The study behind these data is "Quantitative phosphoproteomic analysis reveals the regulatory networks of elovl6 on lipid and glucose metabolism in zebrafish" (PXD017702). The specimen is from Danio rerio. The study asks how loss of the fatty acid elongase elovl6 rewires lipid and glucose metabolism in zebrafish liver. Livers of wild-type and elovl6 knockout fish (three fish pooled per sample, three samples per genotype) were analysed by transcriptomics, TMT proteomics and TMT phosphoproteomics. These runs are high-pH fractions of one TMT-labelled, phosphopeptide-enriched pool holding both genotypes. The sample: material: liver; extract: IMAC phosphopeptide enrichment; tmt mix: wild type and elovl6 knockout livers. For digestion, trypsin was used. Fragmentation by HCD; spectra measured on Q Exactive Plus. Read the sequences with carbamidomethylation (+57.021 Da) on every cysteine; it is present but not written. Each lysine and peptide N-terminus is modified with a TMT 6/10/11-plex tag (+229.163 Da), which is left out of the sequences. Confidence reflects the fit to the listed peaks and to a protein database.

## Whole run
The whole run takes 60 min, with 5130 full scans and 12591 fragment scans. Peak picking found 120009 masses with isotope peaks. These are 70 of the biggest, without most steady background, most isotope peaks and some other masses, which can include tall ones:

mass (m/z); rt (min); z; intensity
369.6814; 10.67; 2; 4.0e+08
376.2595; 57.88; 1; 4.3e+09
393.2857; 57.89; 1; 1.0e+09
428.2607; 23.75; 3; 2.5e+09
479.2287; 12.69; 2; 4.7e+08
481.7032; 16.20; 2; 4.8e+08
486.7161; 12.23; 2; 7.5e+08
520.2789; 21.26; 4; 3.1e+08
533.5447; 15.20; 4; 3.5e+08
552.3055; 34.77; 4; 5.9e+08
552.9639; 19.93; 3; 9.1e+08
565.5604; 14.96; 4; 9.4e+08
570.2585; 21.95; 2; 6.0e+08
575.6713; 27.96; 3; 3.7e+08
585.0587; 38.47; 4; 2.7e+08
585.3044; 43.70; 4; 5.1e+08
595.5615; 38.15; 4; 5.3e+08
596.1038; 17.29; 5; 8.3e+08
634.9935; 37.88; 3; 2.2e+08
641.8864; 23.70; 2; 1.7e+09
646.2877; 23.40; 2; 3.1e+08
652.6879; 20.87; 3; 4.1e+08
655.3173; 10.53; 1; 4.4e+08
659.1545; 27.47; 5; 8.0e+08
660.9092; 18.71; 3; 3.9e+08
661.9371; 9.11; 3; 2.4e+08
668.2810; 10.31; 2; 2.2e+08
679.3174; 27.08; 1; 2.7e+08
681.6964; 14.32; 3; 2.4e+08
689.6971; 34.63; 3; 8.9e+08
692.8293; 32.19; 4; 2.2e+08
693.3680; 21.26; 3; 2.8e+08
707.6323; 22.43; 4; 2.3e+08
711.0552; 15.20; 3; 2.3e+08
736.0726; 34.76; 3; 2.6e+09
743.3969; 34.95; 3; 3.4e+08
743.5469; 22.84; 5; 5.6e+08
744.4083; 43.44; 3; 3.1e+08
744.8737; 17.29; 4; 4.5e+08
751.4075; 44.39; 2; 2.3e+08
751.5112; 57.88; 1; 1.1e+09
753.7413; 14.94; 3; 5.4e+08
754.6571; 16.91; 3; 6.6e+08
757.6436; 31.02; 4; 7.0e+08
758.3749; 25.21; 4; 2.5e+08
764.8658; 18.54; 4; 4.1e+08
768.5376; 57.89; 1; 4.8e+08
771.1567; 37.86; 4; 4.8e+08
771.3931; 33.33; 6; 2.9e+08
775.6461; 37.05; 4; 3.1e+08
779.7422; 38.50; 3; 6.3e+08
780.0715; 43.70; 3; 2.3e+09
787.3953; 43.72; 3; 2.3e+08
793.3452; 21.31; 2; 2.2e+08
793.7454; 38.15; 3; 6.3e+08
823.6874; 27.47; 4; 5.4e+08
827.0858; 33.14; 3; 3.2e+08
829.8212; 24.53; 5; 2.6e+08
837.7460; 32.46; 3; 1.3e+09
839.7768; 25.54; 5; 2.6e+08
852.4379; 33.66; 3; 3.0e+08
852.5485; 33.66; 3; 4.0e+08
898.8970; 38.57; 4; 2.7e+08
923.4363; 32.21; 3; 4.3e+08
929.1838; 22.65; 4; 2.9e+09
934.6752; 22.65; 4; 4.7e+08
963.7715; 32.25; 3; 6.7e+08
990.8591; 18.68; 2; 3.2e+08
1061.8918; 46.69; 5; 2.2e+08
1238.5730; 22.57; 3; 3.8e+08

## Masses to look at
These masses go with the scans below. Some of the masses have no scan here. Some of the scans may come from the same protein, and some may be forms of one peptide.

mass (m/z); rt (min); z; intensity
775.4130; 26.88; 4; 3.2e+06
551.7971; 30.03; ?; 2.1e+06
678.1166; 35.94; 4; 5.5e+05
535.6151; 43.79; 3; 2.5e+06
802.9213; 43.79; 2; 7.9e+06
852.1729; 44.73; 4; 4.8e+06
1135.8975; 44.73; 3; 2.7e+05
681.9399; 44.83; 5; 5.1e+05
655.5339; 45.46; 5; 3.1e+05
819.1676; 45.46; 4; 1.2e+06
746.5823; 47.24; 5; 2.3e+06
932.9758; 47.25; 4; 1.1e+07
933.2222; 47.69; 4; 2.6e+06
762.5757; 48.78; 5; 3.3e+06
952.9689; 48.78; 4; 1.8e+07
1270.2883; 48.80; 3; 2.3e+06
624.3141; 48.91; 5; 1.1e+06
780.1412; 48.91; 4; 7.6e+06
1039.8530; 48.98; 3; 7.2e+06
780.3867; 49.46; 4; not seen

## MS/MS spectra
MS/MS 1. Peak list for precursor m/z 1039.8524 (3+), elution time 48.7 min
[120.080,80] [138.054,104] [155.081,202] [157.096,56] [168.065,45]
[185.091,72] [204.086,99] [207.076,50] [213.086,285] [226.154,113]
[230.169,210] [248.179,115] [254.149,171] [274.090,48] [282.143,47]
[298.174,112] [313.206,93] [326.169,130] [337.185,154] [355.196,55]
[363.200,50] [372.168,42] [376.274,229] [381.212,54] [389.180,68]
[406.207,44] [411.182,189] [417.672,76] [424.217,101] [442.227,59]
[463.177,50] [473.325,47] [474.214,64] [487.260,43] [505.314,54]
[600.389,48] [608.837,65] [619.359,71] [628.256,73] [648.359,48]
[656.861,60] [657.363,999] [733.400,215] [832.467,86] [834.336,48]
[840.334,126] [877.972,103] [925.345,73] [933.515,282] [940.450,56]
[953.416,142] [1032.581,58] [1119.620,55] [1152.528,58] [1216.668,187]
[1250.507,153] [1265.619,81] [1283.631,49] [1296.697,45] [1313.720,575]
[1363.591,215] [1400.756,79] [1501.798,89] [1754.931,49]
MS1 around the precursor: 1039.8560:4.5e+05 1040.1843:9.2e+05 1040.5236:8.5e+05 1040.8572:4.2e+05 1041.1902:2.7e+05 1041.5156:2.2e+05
Ions assigned:
mz,ion
155.081,int PG
157.096,int GV
185.091,int SP
213.086,int PD
230.169,intact tag
254.149,int PGV
282.143,int SPP
326.169,int LPD
355.196,int PGVT
376.274,y1
381.212,int PPSV
411.182,b1
442.227,int PGVTS
505.314,y2
608.837,y9 2+
619.359,y3
628.256,int PPCCL
648.359,y10-H2O 2+
657.363,y10 2+
733.400,y4
832.467,y5
877.972,y15 2+
925.345,b5
933.515,y6
940.450,b6-H3PO4
1032.581,y7
1119.620,y8
1152.528,b8-H3PO4
1216.668,y9
1250.507,b8
1265.619,b9-H3PO4
1296.697,y10-NH3
1313.720,y10
1363.591,b9
1400.756,y11
1501.798,y12
1754.931,y15
Ranking:
- T(ph)PPCCLPDIPGVTSPPSVTVNNEK (99%)
Protein: Eukaryotic translation initiation factor 4E-binding protein 1 (eif4ebp1, Q6PFS8)

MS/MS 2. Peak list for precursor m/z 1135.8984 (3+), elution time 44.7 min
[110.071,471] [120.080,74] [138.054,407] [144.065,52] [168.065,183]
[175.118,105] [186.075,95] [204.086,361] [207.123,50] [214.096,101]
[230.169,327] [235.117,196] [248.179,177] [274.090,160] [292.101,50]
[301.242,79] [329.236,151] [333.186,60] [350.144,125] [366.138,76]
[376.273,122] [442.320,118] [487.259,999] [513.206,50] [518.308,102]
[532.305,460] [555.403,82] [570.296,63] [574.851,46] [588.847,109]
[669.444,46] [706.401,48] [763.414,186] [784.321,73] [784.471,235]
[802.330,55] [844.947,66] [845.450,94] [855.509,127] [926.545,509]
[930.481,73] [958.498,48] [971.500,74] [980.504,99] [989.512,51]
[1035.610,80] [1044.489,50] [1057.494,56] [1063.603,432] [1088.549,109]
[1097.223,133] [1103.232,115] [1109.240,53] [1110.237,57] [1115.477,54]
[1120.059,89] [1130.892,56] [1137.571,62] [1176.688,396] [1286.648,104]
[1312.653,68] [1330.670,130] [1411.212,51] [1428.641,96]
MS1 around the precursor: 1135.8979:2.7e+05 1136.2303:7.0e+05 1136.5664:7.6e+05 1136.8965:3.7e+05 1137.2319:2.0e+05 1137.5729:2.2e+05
Ions assigned:
mz,ion
110.071,H immonium
120.080,F immonium
175.118,y1
207.123,int PH-CO
230.169,intact tag
235.117,int PH
301.242,a1
329.236,b1
333.186,y3
350.144,int PHD
442.320,b2
487.259,y5
513.206,int PHDY
532.305,b8 2+
555.403,b3
570.296,y6-H3PO4
588.847,b9 2+
669.444,b4
763.414,b12 2+
784.471,b5
844.947,b13 2+
845.450,b13 2+ M+1
855.509,b6
926.545,b7
980.504,b16-H2O 2+
989.512,b16 2+
1035.610,a8
1063.603,b8
1103.232,parent-H3PO4 3+
1115.477,y21 2+
1176.688,b9
1330.670,y14-H3PO4
1411.212,b25-H3PO4 2+
1428.641,y14
Ranking:
- VILNDAAHLPHDYSTTPGGTLFSTT(ph)PGGTR (85%)
- VILNDAAHLPHDYSTTPGGTLFS(ph)TTPGGTR (5%)
Protein: Eukaryotic translation initiation factor 4E-binding protein 1 (eif4ebp1, Q6PFS8)

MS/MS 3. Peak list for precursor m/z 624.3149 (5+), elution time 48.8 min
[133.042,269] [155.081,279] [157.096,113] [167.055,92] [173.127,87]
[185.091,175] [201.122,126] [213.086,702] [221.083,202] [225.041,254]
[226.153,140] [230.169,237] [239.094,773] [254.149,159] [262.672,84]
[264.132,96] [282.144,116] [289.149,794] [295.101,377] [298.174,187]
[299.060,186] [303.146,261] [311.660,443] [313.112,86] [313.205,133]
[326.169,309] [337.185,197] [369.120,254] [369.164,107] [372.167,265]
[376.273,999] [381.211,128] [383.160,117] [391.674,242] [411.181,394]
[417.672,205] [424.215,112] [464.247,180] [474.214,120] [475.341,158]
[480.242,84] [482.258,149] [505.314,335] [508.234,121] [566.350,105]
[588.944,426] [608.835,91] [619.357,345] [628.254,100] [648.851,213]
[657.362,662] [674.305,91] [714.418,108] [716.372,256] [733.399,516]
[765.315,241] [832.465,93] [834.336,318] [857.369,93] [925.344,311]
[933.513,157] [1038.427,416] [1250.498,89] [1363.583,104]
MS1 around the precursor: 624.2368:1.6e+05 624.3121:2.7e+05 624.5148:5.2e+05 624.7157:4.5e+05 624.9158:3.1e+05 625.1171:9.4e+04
Same neutral mass as scan 1, in a different charge state and at about the same time. The peaks in common include that scan's y1, y2, y3, y4, y5, y6, y9 2+ and y10 2+.
Ions assigned:
mz,ion
133.042,C(cam) immonium
230.169,intact tag
254.149,int PGV
264.132,int SPP-H2O
282.144,int SPP
326.169,int LPD
376.273,y1
381.211,int PPSV
411.181,b1
480.242,a2
482.258,int PPSVT
505.314,y2
508.234,b2
608.835,y9 2+
619.357,y3
628.254,int PPCCL
648.851,y10-NH3 2+
657.362,y10 2+
716.372,y4-NH3
733.399,y4
765.315,b4
832.465,y5
925.344,b5
933.513,y6
1038.427,b6
1250.498,b8
1363.583,b9
Ranking:
- T(ph)PPCCLPDIPGVTSPPSVTVNNEK (99%)
Protein: Eukaryotic translation initiation factor 4E-binding protein 1 (eif4ebp1, Q6PFS8)

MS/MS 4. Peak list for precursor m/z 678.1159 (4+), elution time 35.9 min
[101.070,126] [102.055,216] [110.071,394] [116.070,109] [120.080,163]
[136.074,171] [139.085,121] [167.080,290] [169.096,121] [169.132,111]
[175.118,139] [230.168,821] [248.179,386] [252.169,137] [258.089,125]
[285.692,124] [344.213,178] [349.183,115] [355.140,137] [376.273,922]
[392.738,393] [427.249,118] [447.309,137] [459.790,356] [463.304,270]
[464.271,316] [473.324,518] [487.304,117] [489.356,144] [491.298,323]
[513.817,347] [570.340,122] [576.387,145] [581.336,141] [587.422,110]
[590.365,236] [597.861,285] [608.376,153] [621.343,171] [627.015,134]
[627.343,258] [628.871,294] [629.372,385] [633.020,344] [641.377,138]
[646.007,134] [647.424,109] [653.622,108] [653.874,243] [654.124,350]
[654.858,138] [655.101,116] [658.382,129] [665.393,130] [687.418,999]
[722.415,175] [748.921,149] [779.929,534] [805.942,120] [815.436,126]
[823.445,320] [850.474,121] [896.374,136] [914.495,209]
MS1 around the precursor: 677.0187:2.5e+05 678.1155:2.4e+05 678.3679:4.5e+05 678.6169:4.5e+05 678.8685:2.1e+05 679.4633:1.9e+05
Ions assigned:
mz,ion
136.074,Y immonium
230.168,intact tag
344.213,y4 2+
376.273,y1
392.738,y5 2+
427.249,y6-H2O 2+
459.790,b4 2+
464.271,b2
491.298,y2
590.365,y3
608.376,b7 2+
653.622,parent-H3PO4 4+
653.874,parent-H3PO4 4+ M+1
654.124,parent-H3PO4 4+ M+2
665.393,b8 2+
687.418,y4
722.415,b9 2+
779.929,b10 2+
914.495,b13-H3PO4 2+
Ranking:
- AYPKPTVNNN(deam)S(ph)ISPPVDK (50%)
- AYPKPTVNNNSIS(ph)PPVDK selected as M+1 (35%)
Protein: Eukaryotic translation initiation factor 4E-binding protein 1 (eif4ebp1, Q6PFS8)

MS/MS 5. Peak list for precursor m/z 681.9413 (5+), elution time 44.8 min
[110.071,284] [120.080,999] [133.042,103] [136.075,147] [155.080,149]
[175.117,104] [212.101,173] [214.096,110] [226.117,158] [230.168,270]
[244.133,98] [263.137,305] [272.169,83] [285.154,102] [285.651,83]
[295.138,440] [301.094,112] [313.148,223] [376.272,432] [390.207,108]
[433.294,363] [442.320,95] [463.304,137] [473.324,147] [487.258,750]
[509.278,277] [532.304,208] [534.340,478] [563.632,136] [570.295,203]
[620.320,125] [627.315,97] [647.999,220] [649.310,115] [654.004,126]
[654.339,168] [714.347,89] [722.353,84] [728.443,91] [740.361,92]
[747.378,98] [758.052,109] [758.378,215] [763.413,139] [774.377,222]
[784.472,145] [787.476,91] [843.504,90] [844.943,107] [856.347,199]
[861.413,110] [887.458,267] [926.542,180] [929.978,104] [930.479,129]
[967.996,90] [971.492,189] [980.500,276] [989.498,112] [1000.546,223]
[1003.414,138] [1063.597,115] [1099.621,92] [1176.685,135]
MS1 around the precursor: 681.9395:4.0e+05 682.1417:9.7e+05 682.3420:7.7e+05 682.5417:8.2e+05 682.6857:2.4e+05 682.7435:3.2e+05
The same neutral mass as scan 2, at another charge and at about the same time. Shared peaks include that scan's b8, b8 2+, b9, b12 2+, b13 2+, b16 2+, y1 and y5.
Ions assigned:
mz,ion
110.071,H immonium
120.080,F immonium
136.075,Y immonium
155.080,int PG
175.117,y1
212.101,int PGG
230.168,intact tag
244.133,y5 2+
285.651,y6-H3PO4 2+
313.148,int TPGG
390.207,y4
442.320,b2
487.258,y5
509.278,b12 3+
532.304,b8 2+
563.632,b13 3+
570.295,y6-H3PO4
758.378,y8-H3PO4
763.413,b12 2+
784.472,b5
844.943,b13 2+
856.347,y8
926.542,b7
929.978,b15-H2O 2+
930.479,b15-NH3 2+
980.500,b16-H2O 2+
989.498,b16 2+
1003.414,y9
1063.597,b8
1176.685,b9
Ranking:
- VILNDAAHLPHDYSTTPGGTLFSTT(ph)PGGTR (90%)
Protein: Eukaryotic translation initiation factor 4E-binding protein 1 (eif4ebp1, Q6PFS8)

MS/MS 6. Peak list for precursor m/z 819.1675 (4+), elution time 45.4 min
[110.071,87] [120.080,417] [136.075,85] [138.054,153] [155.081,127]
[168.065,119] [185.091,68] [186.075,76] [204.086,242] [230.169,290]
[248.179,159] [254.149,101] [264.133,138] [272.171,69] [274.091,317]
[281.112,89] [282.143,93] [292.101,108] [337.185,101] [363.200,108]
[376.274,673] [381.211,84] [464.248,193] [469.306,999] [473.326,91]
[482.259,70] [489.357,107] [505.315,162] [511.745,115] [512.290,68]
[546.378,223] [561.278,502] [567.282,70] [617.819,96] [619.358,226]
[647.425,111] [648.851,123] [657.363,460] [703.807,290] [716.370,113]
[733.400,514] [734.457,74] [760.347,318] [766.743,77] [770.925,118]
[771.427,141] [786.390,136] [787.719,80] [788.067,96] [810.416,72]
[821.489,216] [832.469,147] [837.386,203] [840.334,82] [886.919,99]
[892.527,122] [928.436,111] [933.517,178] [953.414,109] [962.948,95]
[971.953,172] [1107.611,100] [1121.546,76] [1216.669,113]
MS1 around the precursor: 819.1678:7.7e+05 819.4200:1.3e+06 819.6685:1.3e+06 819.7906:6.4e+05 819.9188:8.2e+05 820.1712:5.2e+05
Relative to scan 3, this peptide measures about 156.10 Da heavier. Recurring here: scan 3's y1, y2, y3, y4, y5, y6 and y10 2+. Moved by the same mass: that scan's b1 to 567.282 (b2 here).
Ions assigned:
mz,ion
155.081,int PG
185.091,int SP
230.169,intact tag
254.149,int PGV
264.133,int SPP-H2O
282.143,int SPP
376.274,y1
381.211,int PPSV
469.306,b2-H3PO4
482.259,int PPSVT
505.315,y2
567.282,b2
619.358,y3
648.851,y10-NH3 2+
657.363,y10 2+
703.807,b9 2+
716.370,y4-NH3
733.400,y4
760.347,b10 2+
832.469,y5
837.386,b12 2+
886.919,b13 2+
928.436,b14-H2O 2+
933.517,y6
971.953,b15-H2O 2+
1216.669,y9
Ranking:
- RT(ph)PPCCLPDIPGVTSPPSVTVNNEK (99%)
Protein: Eukaryotic translation initiation factor 4E-binding protein 1 (eif4ebp1, Q6PFS8)

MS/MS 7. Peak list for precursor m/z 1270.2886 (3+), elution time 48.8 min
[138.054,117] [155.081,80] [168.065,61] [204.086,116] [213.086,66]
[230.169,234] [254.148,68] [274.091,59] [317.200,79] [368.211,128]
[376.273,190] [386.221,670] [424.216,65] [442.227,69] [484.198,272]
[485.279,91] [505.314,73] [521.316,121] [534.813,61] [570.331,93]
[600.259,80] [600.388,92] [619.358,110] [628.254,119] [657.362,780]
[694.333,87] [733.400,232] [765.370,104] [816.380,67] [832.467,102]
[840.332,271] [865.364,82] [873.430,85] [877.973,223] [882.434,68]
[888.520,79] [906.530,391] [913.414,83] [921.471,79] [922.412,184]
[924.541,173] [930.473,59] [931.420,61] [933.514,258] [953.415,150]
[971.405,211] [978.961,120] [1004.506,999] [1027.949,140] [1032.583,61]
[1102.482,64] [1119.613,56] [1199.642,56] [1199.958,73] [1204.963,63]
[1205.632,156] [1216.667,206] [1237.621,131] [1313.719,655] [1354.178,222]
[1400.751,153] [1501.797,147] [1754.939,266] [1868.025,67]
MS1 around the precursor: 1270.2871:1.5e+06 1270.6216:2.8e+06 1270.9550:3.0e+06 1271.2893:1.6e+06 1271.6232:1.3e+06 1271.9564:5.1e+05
Against scan 6, this peptide measures about 535.20 Da heavier. Shared peaks include scan 6's y1, y2, y3, y4, y5, y6, y9 and y10 2+. Shifted by that mass, divided by the ion's charge: scan 6's b2 to 1102.482 (b7 here), b9 2+ to 971.405 (b14 2+ here), b10 2+ to 1027.949 (b15 2+ here).
Ions assigned:
mz,ion
155.081,int PG
213.086,int PD
230.169,intact tag
254.148,int PGV
317.200,b1
376.273,y1
386.221,b2-H3PO4
442.227,int PGVTS
484.198,b2
505.314,y2
619.358,y3
628.254,int PPCCL
657.362,y10 2+
694.333,b4
733.400,y4
765.370,b5
816.380,b12-H3PO4 2+
832.467,y5
865.364,b12 2+
877.973,y15 2+
921.471,b6
922.412,b14-H3PO4 2+
933.514,y6
971.405,b14 2+
978.961,b15-H3PO4 2+
1004.506,b7-H3PO4
1027.949,b15 2+
1032.583,y7
1102.482,b7
1119.613,y8
1199.642,y9-NH3
1216.667,y9
1237.621,parent-H3PO4 3+
1313.719,y10
1354.178,y23 2+
1400.751,y11
1501.797,y12
1754.939,y15
1868.025,y16
Ranking:
- SS(ph)PLART(ph)PPCCLPDIPGVTSPPSVTVNNEK (98%)
Protein: Eukaryotic translation initiation factor 4E-binding protein 1 (eif4ebp1, Q6PFS8)

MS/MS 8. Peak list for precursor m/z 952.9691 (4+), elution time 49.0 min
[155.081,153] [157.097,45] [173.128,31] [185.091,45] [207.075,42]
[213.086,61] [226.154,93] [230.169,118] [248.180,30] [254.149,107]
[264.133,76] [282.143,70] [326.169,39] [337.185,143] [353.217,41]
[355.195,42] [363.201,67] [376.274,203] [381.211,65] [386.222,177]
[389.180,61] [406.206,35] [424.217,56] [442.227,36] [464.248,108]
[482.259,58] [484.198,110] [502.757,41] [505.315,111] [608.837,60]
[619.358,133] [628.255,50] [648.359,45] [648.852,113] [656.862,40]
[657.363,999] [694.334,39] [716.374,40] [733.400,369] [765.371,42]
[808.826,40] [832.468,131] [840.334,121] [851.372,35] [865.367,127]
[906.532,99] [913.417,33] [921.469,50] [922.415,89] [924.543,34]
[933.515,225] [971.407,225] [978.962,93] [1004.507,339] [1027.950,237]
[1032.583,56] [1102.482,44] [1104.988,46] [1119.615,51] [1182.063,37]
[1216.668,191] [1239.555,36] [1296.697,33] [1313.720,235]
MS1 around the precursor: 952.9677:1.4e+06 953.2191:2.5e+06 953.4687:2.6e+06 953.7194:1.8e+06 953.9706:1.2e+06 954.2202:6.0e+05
Same neutral mass as scan 7, at another charge and at about the same time. Recurring here: that scan's y4, y5, y6, y7, y8, y9, y10 and y10 2+.
Ions assigned:
mz,ion
155.081,int PG
157.097,int GV
185.091,int SP
213.086,int PD
230.169,intact tag
254.149,int PGV
264.133,int SPP-H2O
282.143,int SPP
326.169,int LPD
355.195,int PGVT
376.274,y1
381.211,int PPSV
386.222,b2-H3PO4
442.227,int PGVTS
482.259,int PPSVT
484.198,b2
502.757,b7-H3PO4 2+
505.315,y2
608.837,y9 2+
619.358,y3
628.255,int PPCCL
648.359,y10-H2O 2+
648.852,y10-NH3 2+
657.363,y10 2+
694.334,b4
716.374,y4-NH3
733.400,y4
765.371,b5
808.826,b11 2+
832.468,y5
865.367,b12 2+
921.469,b6
922.415,b14-H3PO4 2+
933.515,y6
971.407,b14 2+
978.962,b15-H3PO4 2+
1004.507,b7-H3PO4
1027.950,b15 2+
1032.583,y7
1102.482,b7
1104.988,b17 2+
1119.615,y8
1216.668,y9
1239.555,b20-H2O 2+
1296.697,y10-NH3
1313.720,y10
Ranking:
- SS(ph)PLART(ph)PPCCLPDIPGVTSPPSVTVNNEK (75%)
- S(ph)SPLART(ph)PPCCLPDIPGVTSPPSVTVNNEK (25%)
Protein: Eukaryotic translation initiation factor 4E-binding protein 1 (eif4ebp1, Q6PFS8)

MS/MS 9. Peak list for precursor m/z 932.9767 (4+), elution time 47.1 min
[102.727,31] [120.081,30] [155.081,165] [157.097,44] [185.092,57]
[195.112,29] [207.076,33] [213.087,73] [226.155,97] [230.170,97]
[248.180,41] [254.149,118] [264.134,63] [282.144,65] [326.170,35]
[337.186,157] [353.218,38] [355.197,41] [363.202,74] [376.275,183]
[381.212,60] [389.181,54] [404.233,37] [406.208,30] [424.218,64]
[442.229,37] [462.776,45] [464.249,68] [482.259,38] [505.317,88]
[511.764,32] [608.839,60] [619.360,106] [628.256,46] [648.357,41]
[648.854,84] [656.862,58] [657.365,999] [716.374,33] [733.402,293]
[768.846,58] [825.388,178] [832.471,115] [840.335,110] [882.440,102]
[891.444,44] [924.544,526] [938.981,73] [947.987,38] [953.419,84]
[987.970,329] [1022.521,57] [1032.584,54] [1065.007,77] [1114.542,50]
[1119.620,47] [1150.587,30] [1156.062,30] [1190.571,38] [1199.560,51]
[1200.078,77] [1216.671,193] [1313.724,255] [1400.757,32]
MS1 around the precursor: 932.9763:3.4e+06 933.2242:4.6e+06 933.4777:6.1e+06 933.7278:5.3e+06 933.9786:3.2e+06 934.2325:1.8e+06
Compared with scan 7, this peptide measures about 79.97 Da lighter. Recurring here: that scan's y4, y5, y7, y8, y9, y10, y10 2+ and y11. Moved by the same mass, divided by the ion's charge: that scan's b2 to 404.233, b7 to 1022.521, b12 2+ to 825.388, b15 2+ to 987.970.
Ions assigned:
mz,ion
155.081,int PG
157.097,int GV
185.092,int SP
195.112,int PP
213.087,int PD
230.170,intact tag
254.149,int PGV
264.134,int SPP-H2O
282.144,int SPP
326.170,int LPD
355.197,int PGVT
376.275,y1
381.212,int PPSV
404.233,b2
442.229,int PGVTS
462.776,b7-H3PO4 2+
482.259,int PPSVT
505.317,y2
511.764,b7 2+
608.839,y9 2+
619.360,y3
628.256,int PPCCL
648.357,y10-H2O 2+
648.854,y10-NH3 2+
657.365,y10 2+
716.374,y4-NH3
733.402,y4
768.846,b11 2+
825.388,b12 2+
832.471,y5
882.440,b14-H3PO4 2+
924.544,b7-H3PO4
938.981,b15-H3PO4 2+
987.970,b15 2+
1022.521,b7
1032.584,y7
1065.007,b17 2+
1114.542,b18 2+
1119.620,y8
1156.062,b19-H2O 2+
1200.078,b20-NH3 2+
1216.671,y9
1313.724,y10
1400.757,y11
Ranking:
- SSPLART(ph)PPCCLPDIPGVTSPPSVTVNNEK (55%)
- SS(ph)PLARTPPCCLPDIPGVTSPPSVTVNNEK (35%)
- S(ph)SPLARTPPCCLPDIPGVTSPPSVTVNNEK (5%)
Protein: Eukaryotic translation initiation factor 4E-binding protein 1 (eif4ebp1, Q6PFS8)

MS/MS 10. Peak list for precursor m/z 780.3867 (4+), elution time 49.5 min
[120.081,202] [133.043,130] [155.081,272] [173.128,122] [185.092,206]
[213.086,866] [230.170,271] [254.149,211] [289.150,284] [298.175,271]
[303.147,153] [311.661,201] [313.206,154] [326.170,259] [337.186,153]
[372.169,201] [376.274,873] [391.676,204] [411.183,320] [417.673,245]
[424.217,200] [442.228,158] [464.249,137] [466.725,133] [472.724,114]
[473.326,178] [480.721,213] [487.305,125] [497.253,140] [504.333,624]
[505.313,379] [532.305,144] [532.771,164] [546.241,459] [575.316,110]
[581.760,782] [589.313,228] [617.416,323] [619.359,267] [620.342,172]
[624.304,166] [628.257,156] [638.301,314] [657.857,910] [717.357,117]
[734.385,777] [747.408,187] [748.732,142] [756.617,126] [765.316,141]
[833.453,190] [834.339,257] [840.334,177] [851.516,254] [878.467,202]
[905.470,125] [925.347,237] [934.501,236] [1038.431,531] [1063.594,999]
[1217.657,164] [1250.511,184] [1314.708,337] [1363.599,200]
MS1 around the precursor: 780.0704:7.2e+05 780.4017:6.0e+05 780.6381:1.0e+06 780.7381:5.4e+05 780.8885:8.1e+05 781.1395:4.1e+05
Against scan 3, the neutral mass is about 0.98 Da heavier. Recurring here: that scan's b1, b4, b5, b6, b8, b9, y1 and y2. Shifted by that mass, divided by the ion's charge: scan 3's y3 to 620.342, y4 to 734.385, y5 to 833.453, y6 to 934.501, y10 2+ to 657.857.
Ions assigned:
mz,ion
133.043,C(cam) immonium
230.170,intact tag
254.149,int PGV
326.170,int LPD
376.274,y1
411.183,b1
442.228,int PGVTS
487.305,y2-H2O
505.313,y2
620.342,y3
628.257,int PPCCL
657.857,y10 2+
717.357,y4-NH3
734.385,y4
765.316,b4
833.453,y5
878.467,y15 2+
925.347,b5
934.501,y6
1038.431,b6
1217.657,y9
1250.511,b8
1314.708,y10
1363.599,b9
Ranking:
- T(ph)PPCCLPDIPGVTSPPSVTVNN(deam)EK (70%)
- T(ph)PPCCLPDIPGVTSPPSVTVN(deam)NEK (15%)
Protein: Eukaryotic translation initiation factor 4E-binding protein 1 (eif4ebp1, Q6PFS8)

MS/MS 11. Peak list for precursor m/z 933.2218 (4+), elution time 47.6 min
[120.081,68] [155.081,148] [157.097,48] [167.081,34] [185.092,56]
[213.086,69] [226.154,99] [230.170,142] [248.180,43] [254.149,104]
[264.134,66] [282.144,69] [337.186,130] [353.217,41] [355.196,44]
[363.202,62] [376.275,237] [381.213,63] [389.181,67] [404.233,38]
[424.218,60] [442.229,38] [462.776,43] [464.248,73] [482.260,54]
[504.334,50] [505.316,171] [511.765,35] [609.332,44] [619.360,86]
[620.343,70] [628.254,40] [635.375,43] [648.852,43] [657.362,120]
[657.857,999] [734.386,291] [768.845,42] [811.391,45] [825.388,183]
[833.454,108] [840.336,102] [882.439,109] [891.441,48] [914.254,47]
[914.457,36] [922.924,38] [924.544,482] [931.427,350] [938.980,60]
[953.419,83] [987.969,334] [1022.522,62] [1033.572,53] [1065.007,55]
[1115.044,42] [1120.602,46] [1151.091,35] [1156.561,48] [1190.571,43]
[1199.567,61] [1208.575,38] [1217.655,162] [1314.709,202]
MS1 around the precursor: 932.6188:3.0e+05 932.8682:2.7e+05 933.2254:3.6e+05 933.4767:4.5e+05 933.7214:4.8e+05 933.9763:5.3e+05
Ions assigned:
mz,ion
155.081,int PG
157.097,int GV
167.081,int SP-H2O
185.092,int SP
213.086,int PD
230.170,intact tag
254.149,int PGV
264.134,int SPP-H2O
282.144,int SPP
355.196,int PGVT
376.275,y1
381.213,int PPSV
404.233,b2
442.229,int PGVTS
462.776,b7-H3PO4 2+
482.260,int PPSVT
505.316,y2
511.765,b7 2+
609.332,y9 2+
620.343,y3
628.254,int PPCCL
648.852,y10-H2O 2+
657.857,y10 2+
734.386,y4
768.845,b11 2+
825.388,b12 2+
833.454,y5
882.439,b14-H3PO4 2+
924.544,b7-H3PO4
931.427,b14 2+
938.980,b15-H3PO4 2+
987.969,b15 2+
1022.522,b7
1033.572,y7
1065.007,b17 2+
1120.602,y8
1156.561,b19-NH3 2+
1199.567,b20-H2O 2+
1208.575,b20 2+
1217.655,y9
1314.709,y10
Ranking:
- SSPLART(ph)PPCCLPDIPGVTSPPSVTVNN(deam)EK (60%)
- SSPLART(ph)PPCCLPDIPGVTSPPSVTVN(deam)NEK (30%)
Protein: Eukaryotic translation initiation factor 4E-binding protein 1 (eif4ebp1, Q6PFS8)

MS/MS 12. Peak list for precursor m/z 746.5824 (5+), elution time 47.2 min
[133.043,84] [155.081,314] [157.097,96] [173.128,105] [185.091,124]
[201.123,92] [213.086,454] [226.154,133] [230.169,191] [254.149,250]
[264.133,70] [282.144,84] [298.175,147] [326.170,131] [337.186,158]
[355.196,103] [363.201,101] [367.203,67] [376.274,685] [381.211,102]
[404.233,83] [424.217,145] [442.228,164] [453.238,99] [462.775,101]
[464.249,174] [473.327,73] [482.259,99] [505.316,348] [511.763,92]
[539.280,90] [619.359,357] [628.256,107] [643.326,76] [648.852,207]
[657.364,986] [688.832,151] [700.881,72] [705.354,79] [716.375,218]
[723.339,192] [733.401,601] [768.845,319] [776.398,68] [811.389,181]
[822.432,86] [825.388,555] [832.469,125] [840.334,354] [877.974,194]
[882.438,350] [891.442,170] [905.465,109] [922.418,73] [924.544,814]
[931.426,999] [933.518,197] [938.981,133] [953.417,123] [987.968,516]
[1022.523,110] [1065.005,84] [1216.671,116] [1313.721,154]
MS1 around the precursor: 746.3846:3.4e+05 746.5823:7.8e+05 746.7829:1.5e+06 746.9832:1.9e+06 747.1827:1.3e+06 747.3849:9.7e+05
Relative to scan 7, the neutral mass is about 79.97 Da lighter. The peaks in common include that scan's y3, y4, y5, y6, y9, y10, y10 2+ and y15 2+. Shifted by that mass, divided by the ion's charge: scan 7's b7 to 1022.523, b12 2+ to 825.388, b14 2+ to 931.426, b15 2+ to 987.968.
Ions assigned:
mz,ion
133.043,C(cam) immonium
155.081,int PG
157.097,int GV
173.128,int VT-CO
185.091,int SP
201.123,int VT
213.086,int PD
230.169,intact tag
254.149,int PGV
264.133,int SPP-H2O
282.144,int SPP
326.170,int LPD
355.196,int PGVT
367.203,y4 2+
376.274,y1
381.211,int PPSV
442.228,int PGVTS
462.775,b7-H3PO4 2+
482.259,int PPSVT
505.316,y2
511.763,b7 2+
539.280,int PGVTSP
619.359,y3
628.256,int PPCCL
648.852,y10-NH3 2+
657.364,y10 2+
688.832,b10 2+
700.881,y11 2+
716.375,y4-NH3
733.401,y4
768.845,b11 2+
776.398,b12-H3PO4 2+
825.388,b12 2+
832.469,y5
877.974,y15 2+
882.438,b14-H3PO4 2+
922.418,b14-H2O 2+
924.544,b7-H3PO4
931.426,b14 2+
933.518,y6
938.981,b15-H3PO4 2+
987.968,b15 2+
1022.523,b7
1065.005,b17 2+
1216.671,y9
1313.721,y10
Ranking:
- SS(ph)PLARTPPCCLPDIPGVTSPPSVTVNNEK (60%)
- SSPLART(ph)PPCCLPDIPGVTSPPSVTVNNEK (30%)
- S(ph)SPLARTPPCCLPDIPGVTSPPSVTVNNEK (5%)
Protein: Eukaryotic translation initiation factor 4E-binding protein 1 (eif4ebp1, Q6PFS8)

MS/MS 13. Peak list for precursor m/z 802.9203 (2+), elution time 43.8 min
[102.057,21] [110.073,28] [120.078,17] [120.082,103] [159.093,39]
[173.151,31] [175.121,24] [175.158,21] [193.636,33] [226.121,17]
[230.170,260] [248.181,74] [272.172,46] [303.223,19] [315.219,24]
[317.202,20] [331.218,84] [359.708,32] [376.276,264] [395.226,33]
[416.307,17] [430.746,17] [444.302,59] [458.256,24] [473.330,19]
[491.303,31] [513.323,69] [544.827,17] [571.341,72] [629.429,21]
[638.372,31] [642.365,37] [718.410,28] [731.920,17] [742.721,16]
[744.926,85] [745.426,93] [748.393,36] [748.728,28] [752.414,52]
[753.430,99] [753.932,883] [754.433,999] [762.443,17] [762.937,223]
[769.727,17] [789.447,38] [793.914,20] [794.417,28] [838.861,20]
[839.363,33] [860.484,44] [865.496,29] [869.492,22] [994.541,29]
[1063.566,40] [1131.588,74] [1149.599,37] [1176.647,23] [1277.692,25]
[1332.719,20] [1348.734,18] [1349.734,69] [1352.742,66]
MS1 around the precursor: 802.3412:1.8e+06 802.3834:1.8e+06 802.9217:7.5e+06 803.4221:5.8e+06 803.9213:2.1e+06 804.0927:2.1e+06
Ions assigned:
mz,ion
102.057,E immonium
120.082,F immonium
230.170,intact tag
303.223,a1
331.218,b1
376.276,y1
416.307,a2
444.302,b2
491.303,y2
513.323,b3-H3PO4
638.372,y3
642.365,b4-H3PO4
752.414,y4
753.932,parent-H3PO4 2+
754.433,parent-H3PO4 2+ M+1
793.914,parent-H2O 2+
794.417,parent-H2O 2+ M+1
865.496,y5
869.492,b6-H3PO4
994.541,y6
1063.566,y7-H3PO4
1131.588,b8-H3PO4
1176.647,y8-H3PO4
Ranking:
- TLS(ph)EINFDK (99%)
Protein: Mitogen-activated protein kinase kinase kinase kinase 3 isoform X1 (map4k3b, A0A8M3AJU9)

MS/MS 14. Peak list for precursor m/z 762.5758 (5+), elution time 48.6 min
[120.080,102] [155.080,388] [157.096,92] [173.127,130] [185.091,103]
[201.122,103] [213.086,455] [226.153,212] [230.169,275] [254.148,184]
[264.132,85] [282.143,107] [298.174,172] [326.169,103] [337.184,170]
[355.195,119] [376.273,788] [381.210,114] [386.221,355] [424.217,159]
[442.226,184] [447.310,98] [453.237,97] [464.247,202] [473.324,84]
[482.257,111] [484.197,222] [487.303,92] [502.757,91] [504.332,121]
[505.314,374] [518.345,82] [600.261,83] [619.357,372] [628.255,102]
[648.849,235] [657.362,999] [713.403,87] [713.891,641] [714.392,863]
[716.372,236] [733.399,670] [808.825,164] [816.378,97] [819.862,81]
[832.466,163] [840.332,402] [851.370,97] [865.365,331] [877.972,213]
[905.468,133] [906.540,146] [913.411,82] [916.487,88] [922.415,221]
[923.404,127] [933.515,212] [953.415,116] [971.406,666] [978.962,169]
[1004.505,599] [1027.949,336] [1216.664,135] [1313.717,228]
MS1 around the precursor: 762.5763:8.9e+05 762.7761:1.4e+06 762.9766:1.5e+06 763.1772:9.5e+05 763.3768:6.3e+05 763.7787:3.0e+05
The same neutral mass as scan 7, at another charge and at about the same time. Recurring here: scan 7's y3, y4, y5, y6, y9, y10, y10 2+ and y15 2+.
Ions assigned:
mz,ion
155.080,int PG
157.096,int GV
173.127,int VT-CO
185.091,int SP
201.122,int VT
213.086,int PD
230.169,intact tag
254.148,int PGV
264.132,int SPP-H2O
282.143,int SPP
326.169,int LPD
355.195,int PGVT
376.273,y1
381.210,int PPSV
386.221,b2-H3PO4
442.226,int PGVTS
482.257,int PPSVT
484.197,b2
487.303,y2-H2O
502.757,b7-H3PO4 2+
505.314,y2
619.357,y3
628.255,int PPCCL
648.849,y10-NH3 2+
657.362,y10 2+
716.372,y4-NH3
733.399,y4
808.825,b11 2+
816.378,b12-H3PO4 2+
832.466,y5
865.365,b12 2+
877.972,y15 2+
916.487,y6-NH3
922.415,b14-H3PO4 2+
933.515,y6
971.406,b14 2+
978.962,b15-H3PO4 2+
1004.505,b7-H3PO4
1027.949,b15 2+
1216.664,y9
1313.717,y10
Ranking:
- SS(ph)PLART(ph)PPCCLPDIPGVTSPPSVTVNNEK (70%)
- S(ph)SPLART(ph)PPCCLPDIPGVTSPPSVTVNNEK (20%)
Protein: Eukaryotic translation initiation factor 4E-binding protein 1 (eif4ebp1, Q6PFS8)

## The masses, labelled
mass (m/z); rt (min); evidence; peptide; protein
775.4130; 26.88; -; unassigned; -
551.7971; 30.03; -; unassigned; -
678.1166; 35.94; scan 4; AYPKPTVNNN(deam)S(ph)ISPPVDK (modification uncertain); eif4ebp1
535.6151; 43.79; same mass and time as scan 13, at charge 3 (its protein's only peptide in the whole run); TLS(ph)EINFDK; map4k3b (rests on one peptide)
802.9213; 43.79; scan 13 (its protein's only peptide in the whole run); TLS(ph)EINFDK; map4k3b (rests on one peptide)
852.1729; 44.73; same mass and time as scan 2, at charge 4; VILNDAAHLPHDYSTTPGGTLFSTT(ph)PGGTR (site uncertain); eif4ebp1
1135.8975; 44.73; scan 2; VILNDAAHLPHDYSTTPGGTLFSTT(ph)PGGTR (site uncertain); eif4ebp1
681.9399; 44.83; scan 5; VILNDAAHLPHDYSTTPGGTLFSTT(ph)PGGTR; eif4ebp1
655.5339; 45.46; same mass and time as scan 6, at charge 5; RT(ph)PPCCLPDIPGVTSPPSVTVNNEK; eif4ebp1
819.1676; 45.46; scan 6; RT(ph)PPCCLPDIPGVTSPPSVTVNNEK; eif4ebp1
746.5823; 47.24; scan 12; SS(ph)PLARTPPCCLPDIPGVTSPPSVTVNNEK (site uncertain); eif4ebp1
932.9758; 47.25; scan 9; SSPLART(ph)PPCCLPDIPGVTSPPSVTVNNEK (site uncertain); eif4ebp1
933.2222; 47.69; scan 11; SSPLART(ph)PPCCLPDIPGVTSPPSVTVNN(deam)EK (uncertain); eif4ebp1
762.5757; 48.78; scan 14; SS(ph)PLART(ph)PPCCLPDIPGVTSPPSVTVNNEK (site uncertain); eif4ebp1
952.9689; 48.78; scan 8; SS(ph)PLART(ph)PPCCLPDIPGVTSPPSVTVNNEK (site uncertain); eif4ebp1
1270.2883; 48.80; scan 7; SS(ph)PLART(ph)PPCCLPDIPGVTSPPSVTVNNEK; eif4ebp1
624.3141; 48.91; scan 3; T(ph)PPCCLPDIPGVTSPPSVTVNNEK; eif4ebp1
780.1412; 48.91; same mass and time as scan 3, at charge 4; T(ph)PPCCLPDIPGVTSPPSVTVNNEK; eif4ebp1
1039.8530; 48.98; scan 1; T(ph)PPCCLPDIPGVTSPPSVTVNNEK; eif4ebp1
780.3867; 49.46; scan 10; T(ph)PPCCLPDIPGVTSPPSVTVNN(deam)EK (uncertain); eif4ebp1

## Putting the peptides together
- Scans 1, 2, 3, 4, 5, 6, 7, 8, 9, 10, 11, 12 and 14: 5 peptides of Eukaryotic translation initiation factor 4E-binding protein 1 (eif4ebp1, Q6PFS8). These scans cover residues 19-48 and 61-108 of its 120 residues.